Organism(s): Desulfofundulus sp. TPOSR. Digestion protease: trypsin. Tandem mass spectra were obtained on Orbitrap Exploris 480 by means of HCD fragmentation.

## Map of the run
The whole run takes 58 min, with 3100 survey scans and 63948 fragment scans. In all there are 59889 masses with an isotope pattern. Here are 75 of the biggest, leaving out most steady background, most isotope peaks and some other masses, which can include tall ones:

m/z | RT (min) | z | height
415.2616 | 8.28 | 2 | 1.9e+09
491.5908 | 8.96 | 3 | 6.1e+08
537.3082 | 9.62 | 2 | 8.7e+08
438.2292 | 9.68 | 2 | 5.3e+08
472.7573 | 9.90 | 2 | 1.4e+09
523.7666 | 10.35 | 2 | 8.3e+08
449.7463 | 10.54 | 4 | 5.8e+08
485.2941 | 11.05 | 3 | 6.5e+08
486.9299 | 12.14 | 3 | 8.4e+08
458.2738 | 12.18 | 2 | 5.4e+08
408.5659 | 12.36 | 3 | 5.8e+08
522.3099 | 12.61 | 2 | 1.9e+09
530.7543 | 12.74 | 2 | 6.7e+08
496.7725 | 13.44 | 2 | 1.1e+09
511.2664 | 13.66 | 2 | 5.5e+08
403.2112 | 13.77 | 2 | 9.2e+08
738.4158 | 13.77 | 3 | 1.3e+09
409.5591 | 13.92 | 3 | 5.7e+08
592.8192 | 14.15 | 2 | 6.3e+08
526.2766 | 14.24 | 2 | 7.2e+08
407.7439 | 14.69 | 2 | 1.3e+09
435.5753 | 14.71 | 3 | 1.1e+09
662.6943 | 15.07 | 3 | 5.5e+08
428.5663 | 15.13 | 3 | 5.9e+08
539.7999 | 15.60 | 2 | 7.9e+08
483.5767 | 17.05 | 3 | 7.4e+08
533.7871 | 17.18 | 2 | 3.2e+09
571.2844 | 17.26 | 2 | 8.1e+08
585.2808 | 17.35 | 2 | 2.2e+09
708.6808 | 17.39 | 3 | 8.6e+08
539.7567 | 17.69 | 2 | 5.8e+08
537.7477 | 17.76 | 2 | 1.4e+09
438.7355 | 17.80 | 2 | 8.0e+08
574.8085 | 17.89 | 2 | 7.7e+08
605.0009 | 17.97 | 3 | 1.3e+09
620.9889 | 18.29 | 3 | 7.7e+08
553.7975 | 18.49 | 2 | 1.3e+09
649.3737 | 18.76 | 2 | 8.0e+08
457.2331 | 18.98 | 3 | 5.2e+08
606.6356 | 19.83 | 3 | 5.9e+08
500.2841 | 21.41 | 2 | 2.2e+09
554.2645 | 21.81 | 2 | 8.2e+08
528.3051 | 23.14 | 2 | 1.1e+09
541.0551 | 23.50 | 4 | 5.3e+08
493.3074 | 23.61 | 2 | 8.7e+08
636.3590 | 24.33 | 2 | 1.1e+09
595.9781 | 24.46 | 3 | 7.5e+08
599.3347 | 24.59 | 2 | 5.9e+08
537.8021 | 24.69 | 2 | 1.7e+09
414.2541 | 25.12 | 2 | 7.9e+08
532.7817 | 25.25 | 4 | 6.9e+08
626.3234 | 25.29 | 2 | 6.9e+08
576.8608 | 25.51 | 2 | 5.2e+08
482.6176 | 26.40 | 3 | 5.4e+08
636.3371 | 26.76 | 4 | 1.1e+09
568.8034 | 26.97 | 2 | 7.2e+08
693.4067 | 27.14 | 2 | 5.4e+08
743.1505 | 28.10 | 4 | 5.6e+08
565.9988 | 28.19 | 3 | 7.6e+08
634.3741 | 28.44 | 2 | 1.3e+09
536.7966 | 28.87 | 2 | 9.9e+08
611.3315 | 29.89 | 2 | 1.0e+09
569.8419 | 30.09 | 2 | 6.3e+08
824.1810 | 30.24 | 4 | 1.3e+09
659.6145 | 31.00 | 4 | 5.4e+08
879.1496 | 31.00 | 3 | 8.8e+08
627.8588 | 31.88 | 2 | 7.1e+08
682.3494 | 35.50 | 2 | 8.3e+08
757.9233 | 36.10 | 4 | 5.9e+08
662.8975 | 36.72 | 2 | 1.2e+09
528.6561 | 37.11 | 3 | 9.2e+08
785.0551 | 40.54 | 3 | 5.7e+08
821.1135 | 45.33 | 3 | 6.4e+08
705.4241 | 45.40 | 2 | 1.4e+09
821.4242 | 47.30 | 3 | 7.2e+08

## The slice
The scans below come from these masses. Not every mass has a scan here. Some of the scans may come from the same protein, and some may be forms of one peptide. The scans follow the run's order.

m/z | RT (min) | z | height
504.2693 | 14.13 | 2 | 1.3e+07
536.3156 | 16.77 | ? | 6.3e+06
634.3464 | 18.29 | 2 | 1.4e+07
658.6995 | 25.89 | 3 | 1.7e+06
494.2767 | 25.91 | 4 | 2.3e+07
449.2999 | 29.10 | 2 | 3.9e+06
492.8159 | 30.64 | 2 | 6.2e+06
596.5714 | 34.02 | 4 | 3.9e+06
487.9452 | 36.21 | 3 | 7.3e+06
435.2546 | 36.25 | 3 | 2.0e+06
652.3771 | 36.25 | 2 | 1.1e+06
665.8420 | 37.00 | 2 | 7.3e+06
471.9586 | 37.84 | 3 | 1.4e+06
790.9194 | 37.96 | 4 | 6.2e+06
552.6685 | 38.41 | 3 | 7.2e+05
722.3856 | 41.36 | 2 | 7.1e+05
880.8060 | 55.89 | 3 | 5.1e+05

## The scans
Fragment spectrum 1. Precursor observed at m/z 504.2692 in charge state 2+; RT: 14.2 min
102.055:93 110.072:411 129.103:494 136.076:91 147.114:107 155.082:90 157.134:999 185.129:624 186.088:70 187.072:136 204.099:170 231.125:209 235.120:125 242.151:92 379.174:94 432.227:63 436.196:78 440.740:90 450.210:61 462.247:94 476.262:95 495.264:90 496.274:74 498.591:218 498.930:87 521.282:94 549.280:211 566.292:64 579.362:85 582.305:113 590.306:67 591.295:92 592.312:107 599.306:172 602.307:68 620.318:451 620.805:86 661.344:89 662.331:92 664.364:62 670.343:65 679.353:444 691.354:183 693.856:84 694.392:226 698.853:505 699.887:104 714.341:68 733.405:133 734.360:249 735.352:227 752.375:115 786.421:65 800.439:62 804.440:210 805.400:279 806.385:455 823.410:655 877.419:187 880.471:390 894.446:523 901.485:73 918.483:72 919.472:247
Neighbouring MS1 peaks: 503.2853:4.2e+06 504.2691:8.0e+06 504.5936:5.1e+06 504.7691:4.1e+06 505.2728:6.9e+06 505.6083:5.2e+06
Candidate: LAGSPHGLANA (confident, 99%)
Protein: Protease HtpX homolog (htpX, A0A1M6MHD0, Desulfofundulus thermosubterraneus)
Interpreted peaks: 110.072 [immonium H]; 157.134 [a2]; 185.129 [b2]; 186.088 [y2-H2O]; 187.072 [y2-NH3]; 204.099 [y2]; 235.120 [int(PH)]; 242.151 [b3]; 379.174 [int(GSPH)]; 476.262 [int(PHGLA)]; 495.264 [precursor-H2O 2+]; 582.305 [y6]; 590.306 [int(PHGLAN)]; 602.307 [b7-H2O]; 620.318 [b7]; 662.331 [y7-NH3]; 679.353 [y7]; 733.405 [b8]; 804.440 [b9]; 805.400 [y9-H2O]; 806.385 [y9-NH3]; 823.410 [y9]; 877.419 [y10-NH3]; 894.446 [y10]; 918.483 [b10]

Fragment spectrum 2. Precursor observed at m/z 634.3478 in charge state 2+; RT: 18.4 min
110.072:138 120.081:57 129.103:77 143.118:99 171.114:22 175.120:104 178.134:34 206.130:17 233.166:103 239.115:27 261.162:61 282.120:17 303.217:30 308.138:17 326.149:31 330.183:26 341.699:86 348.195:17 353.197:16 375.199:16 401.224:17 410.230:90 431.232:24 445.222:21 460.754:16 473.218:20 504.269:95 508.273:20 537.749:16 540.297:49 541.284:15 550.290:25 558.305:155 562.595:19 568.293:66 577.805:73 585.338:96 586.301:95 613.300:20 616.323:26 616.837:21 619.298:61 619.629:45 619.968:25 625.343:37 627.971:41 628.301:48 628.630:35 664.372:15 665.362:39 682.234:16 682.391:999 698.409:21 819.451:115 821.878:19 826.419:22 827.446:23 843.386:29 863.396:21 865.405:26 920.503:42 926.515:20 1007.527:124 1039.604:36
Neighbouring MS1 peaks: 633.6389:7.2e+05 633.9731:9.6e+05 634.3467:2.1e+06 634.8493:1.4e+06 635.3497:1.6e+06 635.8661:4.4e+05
Candidate: LFSTHPPIAER (confident, 99%)
Protein: Protease HtpX homolog (htpX, A0A1M6MHD0, Desulfofundulus thermosubterraneus)
Interpreted peaks: 110.072 [immonium H]; 120.081 [immonium F]; 175.120 [y1]; 233.166 [a2]; 239.115 [int(TH)]; 261.162 [b2]; 308.138 [int(STH-H2O)]; 326.149 [int(STH)]; 330.183 [b3-H2O]; 341.699 [y6 2+]; 348.195 [b3]; 375.199 [y3]; 401.224 [y7-H2O 2+]; 410.230 [y7 2+]; 431.232 [b4-H2O]; 460.754 [y8 2+]; 473.218 [int(FSTH)]; 504.269 [y9 2+]; 558.305 [a5]; 568.293 [b5-H2O]; 577.805 [y10 2+]; 585.338 [y5]; 586.301 [b5]; 625.343 [precursor-H2O 2+]; 665.362 [y6-NH3]; 682.391 [y6]; 819.451 [y7]; 920.503 [y8]; 1007.527 [y9]

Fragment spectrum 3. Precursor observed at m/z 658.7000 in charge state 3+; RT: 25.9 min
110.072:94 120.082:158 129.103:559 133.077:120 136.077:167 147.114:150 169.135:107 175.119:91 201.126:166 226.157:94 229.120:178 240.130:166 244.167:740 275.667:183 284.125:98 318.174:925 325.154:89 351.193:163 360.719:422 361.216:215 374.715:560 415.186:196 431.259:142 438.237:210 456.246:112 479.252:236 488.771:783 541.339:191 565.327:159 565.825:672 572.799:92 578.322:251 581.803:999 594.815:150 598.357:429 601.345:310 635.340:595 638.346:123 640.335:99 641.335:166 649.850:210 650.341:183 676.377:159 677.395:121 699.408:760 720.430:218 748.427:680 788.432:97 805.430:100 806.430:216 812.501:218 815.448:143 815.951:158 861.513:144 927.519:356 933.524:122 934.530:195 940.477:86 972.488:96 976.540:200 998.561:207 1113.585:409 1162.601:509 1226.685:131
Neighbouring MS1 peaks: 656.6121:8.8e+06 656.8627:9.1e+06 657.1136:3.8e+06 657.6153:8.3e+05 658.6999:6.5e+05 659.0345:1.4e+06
Candidate: RGHQVGILDADITGPSIPK (confident, 99%)
Protein: Iron-sulfur cluster carrier protein (SAMN02745219_02247, A0A1M6I8I4, Desulfofundulus thermosubterraneus)
Interpreted peaks: 110.072 [immonium H]; 129.103 [y1-H2O]; 147.114 [y1]; 201.126 [int(SI)]; 226.157 [y2-H2O]; 229.120 [int(LD)]; 240.130 [b4 2+]; 244.167 [y2]; 318.174 [b6 2+]; 351.193 [b3]; 374.715 [b7 2+]; 415.186 [int(LDAD)]; 431.259 [b8 2+]; 479.252 [b4]; 488.771 [b9 2+]; 541.339 [y5]; 572.799 [b11-H2O 2+]; 578.322 [b5]; 581.803 [b11 2+]; 598.357 [y6]; 635.340 [b6]; 638.346 [b12 2+]; 699.408 [y7]; 720.430 [a7]; 748.427 [b7]; 812.501 [y8]; 861.513 [b8]; 927.519 [y9]; 976.540 [b9]; 998.561 [y10]; 1113.585 [y11]; 1162.601 [b11]; 1226.685 [y12]

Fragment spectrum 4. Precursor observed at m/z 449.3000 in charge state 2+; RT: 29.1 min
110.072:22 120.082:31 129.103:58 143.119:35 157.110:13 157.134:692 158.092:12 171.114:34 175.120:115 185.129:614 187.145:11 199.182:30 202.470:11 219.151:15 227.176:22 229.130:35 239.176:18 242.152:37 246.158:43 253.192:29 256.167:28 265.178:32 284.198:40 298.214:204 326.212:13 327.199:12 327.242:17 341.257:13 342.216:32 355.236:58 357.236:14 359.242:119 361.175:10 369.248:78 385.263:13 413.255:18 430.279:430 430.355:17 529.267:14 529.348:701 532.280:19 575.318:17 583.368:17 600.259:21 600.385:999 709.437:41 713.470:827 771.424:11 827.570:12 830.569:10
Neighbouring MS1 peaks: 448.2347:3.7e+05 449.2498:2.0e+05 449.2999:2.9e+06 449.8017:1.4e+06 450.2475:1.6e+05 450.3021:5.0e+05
Candidate: ALLAVALAR (confident, 99%)
Protein: Iron-sulfur cluster carrier protein (SAMN02745219_02247, A0A1M6I8I4, Desulfofundulus thermosubterraneus)
Interpreted peaks: 143.119 [int(AV-CO)]; 157.110 [y1-H2O]; 157.134 [a2]; 158.092 [y1-NH3]; 171.114 [int(AV)]; 175.120 [y1]; 185.129 [b2]; 199.182 [int(LL-CO)]; 227.176 [int(LL)]; 229.130 [y2-NH3]; 242.152 [int(AVA)]; 246.158 [y2]; 256.167 [int(ALA)]; 265.178 [y5 2+]; 284.198 [int(LAV)]; 298.214 [b3]; 341.257 [a4]; 342.216 [y3-NH3]; 355.236 [int(LAVA)]; 357.236 [y7 2+]; 359.242 [y3]; 369.248 [b4]; 413.255 [y4-NH3]; 430.279 [y4]; 529.348 [y5]; 600.385 [y6]; 713.470 [y7]

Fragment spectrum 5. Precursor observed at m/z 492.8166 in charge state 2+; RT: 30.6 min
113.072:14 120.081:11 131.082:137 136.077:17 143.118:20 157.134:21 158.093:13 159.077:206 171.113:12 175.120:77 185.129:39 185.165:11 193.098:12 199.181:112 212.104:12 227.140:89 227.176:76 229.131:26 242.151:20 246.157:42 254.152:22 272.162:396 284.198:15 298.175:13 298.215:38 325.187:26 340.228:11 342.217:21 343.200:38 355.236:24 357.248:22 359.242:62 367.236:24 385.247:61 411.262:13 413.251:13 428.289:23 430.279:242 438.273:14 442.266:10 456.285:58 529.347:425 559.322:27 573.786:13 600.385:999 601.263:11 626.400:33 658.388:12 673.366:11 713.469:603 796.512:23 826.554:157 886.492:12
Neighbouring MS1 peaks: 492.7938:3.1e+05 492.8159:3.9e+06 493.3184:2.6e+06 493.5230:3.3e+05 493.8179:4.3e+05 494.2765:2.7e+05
Compared with scan 4, the neutral mass is about 87.03 Da heavier. Shared peaks include scan 4's y1, y2, y3, y4, y5, y6 and y7. Shifted by that mass: that scan's b2 to 272.162 (b3 here), b3 to 385.247 (b4 here), b4 to 456.285 (b5 here).
Candidate: SALLAVALAR (confident, 99%)
Protein: Iron-sulfur cluster carrier protein (SAMN02745219_02247, A0A1M6I8I4, Desulfofundulus thermosubterraneus)
Interpreted peaks: 131.082 [a2]; 143.118 [int(AV-CO)]; 157.134 [int(AL-CO)]; 158.093 [y1-NH3]; 159.077 [b2]; 171.113 [int(AV)]; 175.120 [y1]; 185.129 [int(AL)]; 199.181 [int(LL-CO)]; 227.176 [int(LL)]; 229.131 [y2-NH3]; 242.151 [int(AVA)]; 246.157 [y2]; 254.152 [b3-H2O]; 272.162 [b3]; 284.198 [int(LAV)]; 298.215 [int(ALL)]; 342.217 [y3-NH3]; 355.236 [int(LAVA)]; 357.248 [a4]; 359.242 [y3]; 367.236 [b4-H2O]; 385.247 [b4]; 413.251 [y4-NH3]; 428.289 [a5]; 430.279 [y4]; 438.273 [b5-H2O]; 456.285 [b5]; 529.347 [y5]; 600.385 [y6]; 713.469 [y7]; 826.554 [y8]

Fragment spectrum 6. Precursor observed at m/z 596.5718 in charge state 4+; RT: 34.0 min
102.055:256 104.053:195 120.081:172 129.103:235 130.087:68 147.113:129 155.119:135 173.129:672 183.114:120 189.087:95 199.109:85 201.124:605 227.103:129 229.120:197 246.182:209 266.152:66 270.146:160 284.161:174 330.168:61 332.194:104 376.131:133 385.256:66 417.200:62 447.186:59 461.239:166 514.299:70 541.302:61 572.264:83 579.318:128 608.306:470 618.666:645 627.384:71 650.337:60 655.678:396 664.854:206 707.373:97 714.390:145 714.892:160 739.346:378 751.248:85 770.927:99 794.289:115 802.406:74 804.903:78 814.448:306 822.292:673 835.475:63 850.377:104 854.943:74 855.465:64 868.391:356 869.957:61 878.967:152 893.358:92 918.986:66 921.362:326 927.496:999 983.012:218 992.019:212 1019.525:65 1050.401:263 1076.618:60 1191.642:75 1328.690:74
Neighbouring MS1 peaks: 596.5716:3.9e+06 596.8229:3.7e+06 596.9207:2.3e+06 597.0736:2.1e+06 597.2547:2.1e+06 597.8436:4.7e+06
Candidate: LSTVEPESLVHDLQKQGFEVK (confident, 99%)
Protein: Acetoin utilization protein AcuB (SAMN02745219_02864, A0A1M6KF41, Desulfofundulus thermosubterraneus)
Interpreted peaks: 102.055 [immonium E]; 120.081 [immonium F]; 129.103 [y1-H2O]; 130.087 [y1-NH3]; 147.113 [y1]; 173.129 [a2]; 183.114 [b2-H2O]; 189.087 [int(ST)]; 199.109 [int(EP-CO)]; 201.124 [b2]; 227.103 [int(EP)]; 229.120 [int(VE)]; 246.182 [y2]; 284.161 [b3-H2O]; 330.168 [int(TVE)]; 417.200 [int(STVE)]; 579.318 [y5]; 618.666 [y16 3+]; 664.854 [y11 2+]; 707.373 [y6]; 714.390 [y12 2+]; 714.892 [y12 2+ isotope]; 770.927 [y13 2+]; 814.448 [y14 2+]; 835.475 [y7]; 869.957 [y15-H2O 2+]; 878.967 [y15 2+]; 918.986 [y16-NH3 2+]; 927.496 [y16 2+]; 983.012 [y17-H2O 2+]; 992.019 [y17 2+]; 1076.618 [y9]; 1191.642 [y10]; 1328.690 [y11]

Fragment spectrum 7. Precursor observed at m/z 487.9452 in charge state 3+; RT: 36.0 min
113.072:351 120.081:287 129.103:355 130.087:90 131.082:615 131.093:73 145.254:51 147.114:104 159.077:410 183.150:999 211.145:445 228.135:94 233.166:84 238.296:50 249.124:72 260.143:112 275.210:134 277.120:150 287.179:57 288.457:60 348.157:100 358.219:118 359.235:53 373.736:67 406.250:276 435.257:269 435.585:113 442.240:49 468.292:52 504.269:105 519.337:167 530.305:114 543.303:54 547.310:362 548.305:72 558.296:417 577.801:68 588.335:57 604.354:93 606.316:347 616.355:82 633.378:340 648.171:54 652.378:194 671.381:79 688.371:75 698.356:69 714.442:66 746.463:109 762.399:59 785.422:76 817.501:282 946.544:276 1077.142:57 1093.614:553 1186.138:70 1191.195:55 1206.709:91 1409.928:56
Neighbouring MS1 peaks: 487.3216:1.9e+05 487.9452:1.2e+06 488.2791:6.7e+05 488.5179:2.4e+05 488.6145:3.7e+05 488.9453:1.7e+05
Candidate: GTPIFEALNIMKK (confident, 99%)
Protein: Acetoin utilization protein AcuB (SAMN02745219_02864, A0A1M6KF41, Desulfofundulus thermosubterraneus)
Interpreted peaks: 120.081 [immonium F]; 129.103 [y1-H2O]; 130.087 [y1-NH3]; 131.082 [a2]; 147.114 [y1]; 159.077 [b2]; 183.150 [int(PI-CO)]; 211.145 [int(PI)]; 228.135 [a3]; 249.124 [int(FE-CO)]; 260.143 [int(MK)]; 275.210 [y2]; 277.120 [int(FE)]; 348.157 [int(FEA)]; 373.736 [y6 2+]; 406.250 [y3]; 435.257 [y11 3+]; 519.337 [y4]; 547.310 [y9 2+]; 558.296 [int(PIFEA)]; 616.355 [y5-NH3]; 633.378 [y5]; 652.378 [y11 2+]; 671.381 [int(PIFEAL)]; 698.356 [b7-H2O]; 746.463 [y6]; 817.501 [y7]; 946.544 [y8]; 1093.614 [y9]; 1206.709 [y10]

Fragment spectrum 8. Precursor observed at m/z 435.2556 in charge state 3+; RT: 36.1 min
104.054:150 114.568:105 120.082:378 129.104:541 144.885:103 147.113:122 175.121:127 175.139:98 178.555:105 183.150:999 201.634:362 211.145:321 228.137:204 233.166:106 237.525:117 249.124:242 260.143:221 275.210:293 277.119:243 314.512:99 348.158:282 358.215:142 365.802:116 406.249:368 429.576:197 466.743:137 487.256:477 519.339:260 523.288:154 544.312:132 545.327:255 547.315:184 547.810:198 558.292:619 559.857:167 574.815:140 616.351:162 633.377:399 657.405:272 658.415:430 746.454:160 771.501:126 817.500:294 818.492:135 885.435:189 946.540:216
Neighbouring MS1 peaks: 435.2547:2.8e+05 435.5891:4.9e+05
Against scan 7, this peptide measures about 158.07 Da lighter. Recurring here: scan 7's y2, y3, y4, y5, y6, y7, y8 and y9 2+.
Candidate: PIFEALNIMKK (confident, 99%)
Protein: Acetoin utilization protein AcuB (SAMN02745219_02864, A0A1M6KF41, Desulfofundulus thermosubterraneus)
Interpreted peaks: 104.054 [immonium M]; 120.082 [immonium F]; 129.104 [y1-H2O]; 147.113 [y1]; 183.150 [a2]; 211.145 [b2]; 228.137 [int(LN)]; 249.124 [int(FE-CO)]; 260.143 [int(MK)]; 275.210 [y2]; 277.119 [int(FE)]; 348.158 [int(FEA)]; 358.215 [b3]; 406.249 [y3]; 429.576 [precursor-NH3 3+]; 487.256 [b4]; 519.339 [y4]; 547.315 [y9 2+]; 558.292 [b5]; 616.351 [y5-NH3]; 633.377 [y5]; 746.454 [y6]; 817.500 [y7]; 946.540 [y8]

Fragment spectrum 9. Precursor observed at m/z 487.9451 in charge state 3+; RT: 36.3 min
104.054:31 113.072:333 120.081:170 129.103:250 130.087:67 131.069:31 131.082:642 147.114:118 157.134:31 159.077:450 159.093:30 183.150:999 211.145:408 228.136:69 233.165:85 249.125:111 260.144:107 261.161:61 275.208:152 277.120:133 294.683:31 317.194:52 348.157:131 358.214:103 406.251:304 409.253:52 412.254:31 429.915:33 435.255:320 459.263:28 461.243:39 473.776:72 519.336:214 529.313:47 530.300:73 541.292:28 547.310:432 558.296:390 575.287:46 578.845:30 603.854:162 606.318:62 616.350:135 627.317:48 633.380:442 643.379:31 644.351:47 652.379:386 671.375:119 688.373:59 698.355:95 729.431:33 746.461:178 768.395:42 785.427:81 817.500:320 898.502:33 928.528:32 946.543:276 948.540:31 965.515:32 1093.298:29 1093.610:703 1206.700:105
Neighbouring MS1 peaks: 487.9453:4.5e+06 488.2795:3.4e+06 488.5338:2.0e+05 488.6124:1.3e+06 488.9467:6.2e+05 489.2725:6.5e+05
The same precursor as scan 7 and at about the same time. The peaks in common include that scan's y6, y7, y8, y9, y9 2+, y10, y11 2+ and y11 3+.
Candidate: GTPIFEALNIMKK (confident, 99%)
Protein: Acetoin utilization protein AcuB (SAMN02745219_02864, A0A1M6KF41, Desulfofundulus thermosubterraneus)
Interpreted peaks: 104.054 [immonium M]; 120.081 [immonium F]; 129.103 [y1-H2O]; 130.087 [y1-NH3]; 131.082 [a2]; 147.114 [y1]; 159.077 [b2]; 183.150 [int(PI-CO)]; 211.145 [int(PI)]; 228.136 [a3]; 233.165 [int(IF-CO)]; 249.125 [int(FE-CO)]; 260.144 [int(MK)]; 261.161 [int(IF)]; 275.208 [y2]; 277.120 [int(FE)]; 317.194 [y5 2+]; 348.157 [int(FEA)]; 358.214 [int(PIF)]; 406.251 [y3]; 409.253 [y7 2+]; 435.255 [y11 3+]; 459.263 [int(TPIF)]; 461.243 [int(IFEA)]; 473.776 [y8 2+]; 519.336 [y4]; 547.310 [y9 2+]; 558.296 [int(PIFEA)]; 603.854 [y10 2+]; 616.350 [y5-NH3]; 627.317 [b6-H2O]; 633.380 [y5]; 643.379 [y11-H2O 2+]; 652.379 [y11 2+]; 698.355 [b7-H2O]; 729.431 [y6-NH3]; 746.461 [y6]; 817.500 [y7]; 928.528 [y8-H2O]; 946.543 [y8]; 1093.610 [y9]; 1206.700 [y10]

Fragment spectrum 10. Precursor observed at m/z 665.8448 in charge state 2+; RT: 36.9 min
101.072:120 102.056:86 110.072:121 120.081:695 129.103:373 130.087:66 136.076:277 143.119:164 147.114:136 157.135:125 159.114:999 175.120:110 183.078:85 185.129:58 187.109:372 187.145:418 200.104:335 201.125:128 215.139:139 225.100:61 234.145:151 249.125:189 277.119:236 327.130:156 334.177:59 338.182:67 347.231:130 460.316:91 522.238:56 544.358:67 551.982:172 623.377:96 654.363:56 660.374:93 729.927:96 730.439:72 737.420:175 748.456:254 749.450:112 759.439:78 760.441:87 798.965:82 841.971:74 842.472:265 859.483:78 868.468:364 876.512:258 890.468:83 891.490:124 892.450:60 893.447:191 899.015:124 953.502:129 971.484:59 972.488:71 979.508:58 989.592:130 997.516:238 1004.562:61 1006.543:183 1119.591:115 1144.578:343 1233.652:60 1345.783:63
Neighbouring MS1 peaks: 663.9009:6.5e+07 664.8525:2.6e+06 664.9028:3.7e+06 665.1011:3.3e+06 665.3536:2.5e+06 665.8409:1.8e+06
Candidate: SVFEMNYLLSK (confident, 99%)
Protein: Acetoin utilization protein AcuB (SAMN02745219_02864, A0A1M6KF41, Desulfofundulus thermosubterraneus)
Interpreted peaks: 102.056 [immonium E]; 120.081 [immonium F]; 129.103 [y1-H2O]; 130.087 [y1-NH3]; 136.076 [immonium Y]; 147.114 [y1]; 159.114 [a2]; 187.109 [b2]; 201.125 [int(LS)]; 234.145 [y2]; 249.125 [int(FE-CO)]; 277.119 [int(FE)]; 334.177 [b3]; 347.231 [y3]; 460.316 [y4]; 522.238 [int(MNYL)]; 623.377 [y5]; 737.420 [y6]; 868.468 [y7]; 979.508 [y8-H2O]; 997.516 [y8]; 1144.578 [y9]

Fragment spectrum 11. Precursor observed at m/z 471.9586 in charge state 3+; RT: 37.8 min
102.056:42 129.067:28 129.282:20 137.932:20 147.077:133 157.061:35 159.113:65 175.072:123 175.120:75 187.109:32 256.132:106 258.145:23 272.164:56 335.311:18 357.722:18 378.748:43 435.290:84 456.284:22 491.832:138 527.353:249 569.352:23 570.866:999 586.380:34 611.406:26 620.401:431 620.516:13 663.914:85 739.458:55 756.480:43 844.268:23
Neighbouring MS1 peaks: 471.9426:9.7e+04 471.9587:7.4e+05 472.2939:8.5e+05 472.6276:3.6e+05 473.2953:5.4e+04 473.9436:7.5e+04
Candidate: SSVSALLAVALARR (confident, 99%)
Protein: Iron-sulfur cluster carrier protein (SAMN02745219_02247, A0A1M6I8I4, Desulfofundulus thermosubterraneus)
Interpreted peaks: 147.077 [a2]; 157.061 [b2-H2O]; 159.113 [int(SV-CO)]; 175.072 [b2]; 175.120 [y1]; 187.109 [int(SV)]; 256.132 [b3-H2O]; 258.145 [int(VSA)]; 378.748 [y7 2+]; 435.290 [y8 2+]; 491.832 [y9 2+]; 527.353 [y10 2+]; 569.352 [y5-NH3]; 570.866 [y11 2+]; 586.380 [y5]; 620.401 [y12 2+]; 663.914 [y13 2+]; 739.458 [y7-NH3]; 756.480 [y7]

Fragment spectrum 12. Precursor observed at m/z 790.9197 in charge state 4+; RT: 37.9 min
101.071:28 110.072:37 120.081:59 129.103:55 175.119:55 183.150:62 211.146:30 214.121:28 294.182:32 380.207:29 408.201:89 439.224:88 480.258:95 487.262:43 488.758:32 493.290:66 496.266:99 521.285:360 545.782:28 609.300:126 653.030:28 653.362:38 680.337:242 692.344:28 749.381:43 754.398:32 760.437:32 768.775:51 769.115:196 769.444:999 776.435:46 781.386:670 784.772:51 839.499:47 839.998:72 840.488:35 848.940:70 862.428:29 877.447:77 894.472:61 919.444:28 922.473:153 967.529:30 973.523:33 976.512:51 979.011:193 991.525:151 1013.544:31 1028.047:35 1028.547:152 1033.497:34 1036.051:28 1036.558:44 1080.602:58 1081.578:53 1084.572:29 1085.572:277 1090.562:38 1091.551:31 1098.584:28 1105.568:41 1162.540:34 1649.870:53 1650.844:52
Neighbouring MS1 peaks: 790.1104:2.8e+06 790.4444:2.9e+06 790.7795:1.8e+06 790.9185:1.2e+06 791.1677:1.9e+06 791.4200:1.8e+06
Candidate: AAQHIPMQVNPATSHLFIVNPLTAESFAR (confident, 99%)
Protein: Protease HtpX homolog (htpX, A0A1M6MHD0, Desulfofundulus thermosubterraneus)
Interpreted peaks: 101.071 [immonium Q]; 110.072 [immonium H]; 120.081 [immonium F]; 175.119 [y1]; 183.150 [int(IP-CO)]; 211.146 [int(IP)]; 214.121 [int(VN)]; 380.207 [a4]; 408.201 [b4]; 439.224 [b8 2+]; 480.258 [y4]; 487.262 [y9-H2O 2+]; 488.758 [b9 2+]; 493.290 [a5]; 496.266 [y9 2+]; 521.285 [b5]; 545.782 [b10 2+]; 609.300 [y5]; 680.337 [y6]; 749.381 [b7]; 781.386 [y7]; 848.940 [b16 2+]; 877.447 [b8]; 894.472 [y8]; 922.473 [b17 2+]; 973.523 [y9-H2O]; 976.512 [b9]; 979.011 [b18 2+]; 991.525 [y9]; 1028.547 [b19 2+]; 1036.051 [y19 2+]; 1036.558 [y19 2+ isotope]; 1084.572 [y20-NH3 2+]; 1085.572 [b20 2+]; 1090.562 [b10]; 1105.568 [y10]

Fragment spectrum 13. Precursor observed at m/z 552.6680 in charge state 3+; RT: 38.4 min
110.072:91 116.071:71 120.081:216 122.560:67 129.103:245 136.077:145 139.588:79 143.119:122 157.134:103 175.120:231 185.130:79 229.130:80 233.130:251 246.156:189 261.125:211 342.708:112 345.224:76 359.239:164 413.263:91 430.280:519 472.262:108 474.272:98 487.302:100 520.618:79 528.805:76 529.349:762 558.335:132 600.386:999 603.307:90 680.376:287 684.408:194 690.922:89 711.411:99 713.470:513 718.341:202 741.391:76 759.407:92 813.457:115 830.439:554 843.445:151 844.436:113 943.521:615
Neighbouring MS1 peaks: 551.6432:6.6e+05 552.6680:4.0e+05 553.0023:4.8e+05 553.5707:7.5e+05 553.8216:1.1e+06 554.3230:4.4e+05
Against scan 5, the neutral mass is about 671.36 Da heavier. Shared peaks include scan 5's y1, y2, y3, y4, y5, y6 and y7. Shifted by that mass: that scan's b2 to 830.439 (b10 here), b3 to 943.521 (b11 here).
Candidate: GGVGKSSVSALLAVALAR (confident, 99%)
Protein: Iron-sulfur cluster carrier protein (SAMN02745219_02247, A0A1M6I8I4, Desulfofundulus thermosubterraneus)
Interpreted peaks: 157.134 [int(AL-CO)]; 175.120 [y1]; 185.130 [int(AL)]; 229.130 [y2-NH3]; 246.156 [y2]; 359.239 [y3]; 430.280 [y4]; 472.262 [b11 2+]; 528.805 [b12 2+]; 529.349 [y5]; 600.386 [y6]; 713.470 [y7]; 741.391 [b9-H2O]; 759.407 [b9]; 830.439 [b10]; 943.521 [b11]

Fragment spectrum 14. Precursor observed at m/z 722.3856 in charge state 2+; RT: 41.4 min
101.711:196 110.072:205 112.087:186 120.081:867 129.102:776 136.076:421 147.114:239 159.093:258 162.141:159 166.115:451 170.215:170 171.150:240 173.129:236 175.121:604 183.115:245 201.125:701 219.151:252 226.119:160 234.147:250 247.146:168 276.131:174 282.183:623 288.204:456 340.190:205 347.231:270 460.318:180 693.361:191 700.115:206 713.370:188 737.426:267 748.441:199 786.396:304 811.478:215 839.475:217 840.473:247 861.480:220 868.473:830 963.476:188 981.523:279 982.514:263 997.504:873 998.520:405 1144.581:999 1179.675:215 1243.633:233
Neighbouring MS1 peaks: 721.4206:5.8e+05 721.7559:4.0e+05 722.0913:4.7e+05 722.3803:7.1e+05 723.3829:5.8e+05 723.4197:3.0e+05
Relative to scan 10, the neutral mass is about 113.08 Da heavier. The peaks in common include scan 10's y1, y2, y3, y4, y6, y7, y8 and y9.
Candidate: LSVFEMNYLLSK (confident, 99%)
Protein: Acetoin utilization protein AcuB (SAMN02745219_02864, A0A1M6KF41, Desulfofundulus thermosubterraneus)
Interpreted peaks: 120.081 [immonium F]; 129.102 [y1-H2O]; 136.076 [immonium Y]; 147.114 [y1]; 173.129 [a2]; 183.115 [b2-H2O]; 201.125 [b2]; 219.151 [int(VF-CO)]; 234.147 [y2]; 247.146 [int(VF)]; 282.183 [b3-H2O]; 347.231 [y3]; 460.318 [y4]; 737.426 [y6]; 868.473 [y7]; 997.504 [y8]; 1144.581 [y9]; 1243.633 [y10]

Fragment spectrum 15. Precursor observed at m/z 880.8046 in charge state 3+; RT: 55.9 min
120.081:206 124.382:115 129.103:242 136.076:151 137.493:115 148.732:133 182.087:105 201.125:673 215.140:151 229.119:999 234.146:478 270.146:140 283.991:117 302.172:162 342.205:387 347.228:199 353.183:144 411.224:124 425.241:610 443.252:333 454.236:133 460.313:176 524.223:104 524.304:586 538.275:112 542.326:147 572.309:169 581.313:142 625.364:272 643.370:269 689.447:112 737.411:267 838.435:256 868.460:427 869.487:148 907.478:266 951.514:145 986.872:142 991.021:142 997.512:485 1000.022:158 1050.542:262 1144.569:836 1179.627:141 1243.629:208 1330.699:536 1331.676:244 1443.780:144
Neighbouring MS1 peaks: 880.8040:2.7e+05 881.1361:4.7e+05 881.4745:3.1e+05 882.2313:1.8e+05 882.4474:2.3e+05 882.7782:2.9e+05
Relative to scan 14, the neutral mass is about 1196.64 Da heavier. Recurring here: that scan's y2, y3, y4, y6, y7, y8, y9 and y10.
Candidate: DLLTVTPSPATTLSVFEMNYLLSK (confident, 99%)
Protein: Acetoin utilization protein AcuB (SAMN02745219_02864, A0A1M6KF41, Desulfofundulus thermosubterraneus)
Interpreted peaks: 120.081 [immonium F]; 129.103 [y1-H2O]; 136.076 [immonium Y]; 201.125 [a2]; 215.140 [int(LT)]; 229.119 [b2]; 234.146 [y2]; 270.146 [int(PAT)]; 302.172 [int(TVT)]; 342.205 [b3]; 347.228 [y3]; 353.183 [int(PSPA)]; 425.241 [b4-H2O]; 443.252 [b4]; 460.313 [y4]; 524.304 [b5-H2O]; 542.326 [b5]; 625.364 [b6-H2O]; 643.370 [b6]; 737.411 [y6]; 868.460 [y7]; 907.478 [y16 2+]; 991.021 [y18-NH3 2+]; 997.512 [y8]; 1144.569 [y9]; 1179.627 [b12-H2O]; 1243.629 [y10]; 1443.780 [y12]

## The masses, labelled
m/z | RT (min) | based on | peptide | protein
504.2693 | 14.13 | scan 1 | LAGSPHGLANA | htpX
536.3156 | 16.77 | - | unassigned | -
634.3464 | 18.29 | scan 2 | LFSTHPPIAER | htpX
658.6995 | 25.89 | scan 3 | RGHQVGILDADITGPSIPK | Iron-sulfur cluster carrier protein (A0A1M6I8I4)
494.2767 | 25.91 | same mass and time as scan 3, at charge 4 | RGHQVGILDADITGPSIPK | Iron-sulfur cluster carrier protein (A0A1M6I8I4)
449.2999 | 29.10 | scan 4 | ALLAVALAR | Iron-sulfur cluster carrier protein (A0A1M6I8I4)
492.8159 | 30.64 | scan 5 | SALLAVALAR | Iron-sulfur cluster carrier protein (A0A1M6I8I4)
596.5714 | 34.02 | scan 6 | LSTVEPESLVHDLQKQGFEVK | Acetoin utilization protein AcuB (A0A1M6KF41)
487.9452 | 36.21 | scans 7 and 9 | GTPIFEALNIMKK | Acetoin utilization protein AcuB (A0A1M6KF41)
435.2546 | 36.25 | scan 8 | PIFEALNIMKK | Acetoin utilization protein AcuB (A0A1M6KF41)
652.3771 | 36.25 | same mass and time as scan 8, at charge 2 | PIFEALNIMKK | Acetoin utilization protein AcuB (A0A1M6KF41)
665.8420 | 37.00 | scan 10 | SVFEMNYLLSK | Acetoin utilization protein AcuB (A0A1M6KF41)
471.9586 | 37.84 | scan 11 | SSVSALLAVALARR | Iron-sulfur cluster carrier protein (A0A1M6I8I4)
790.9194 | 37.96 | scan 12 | AAQHIPMQVNPATSHLFIVNPLTAESFAR | htpX
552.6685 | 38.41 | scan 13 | GGVGKSSVSALLAVALAR | Iron-sulfur cluster carrier protein (A0A1M6I8I4)
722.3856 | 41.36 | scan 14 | LSVFEMNYLLSK | Acetoin utilization protein AcuB (A0A1M6KF41)
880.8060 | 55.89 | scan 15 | DLLTVTPSPATTLSVFEMNYLLSK | Acetoin utilization protein AcuB (A0A1M6KF41)

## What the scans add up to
- Scans 1, 2 and 12: 3 peptides of Protease HtpX homolog (htpX, A0A1M6MHD0, Desulfofundulus thermosubterraneus). These scans cover residues 217-227 and 234-273 of its 281 residues.
- Scans 3, 4, 5, 11 and 13: 5 peptides of Iron-sulfur cluster carrier protein (SAMN02745219_02247, A0A1M6I8I4, Desulfofundulus thermosubterraneus). These scans cover residues 49-85 of its 293 residues.
- Scans 6, 7, 8, 9, 10, 14 and 15: 6 peptides of Acetoin utilization protein AcuB (SAMN02745219_02864, A0A1M6KF41, Desulfofundulus thermosubterraneus). These scans cover residues 17-29, 51-74 and 187-207 of its 210 residues.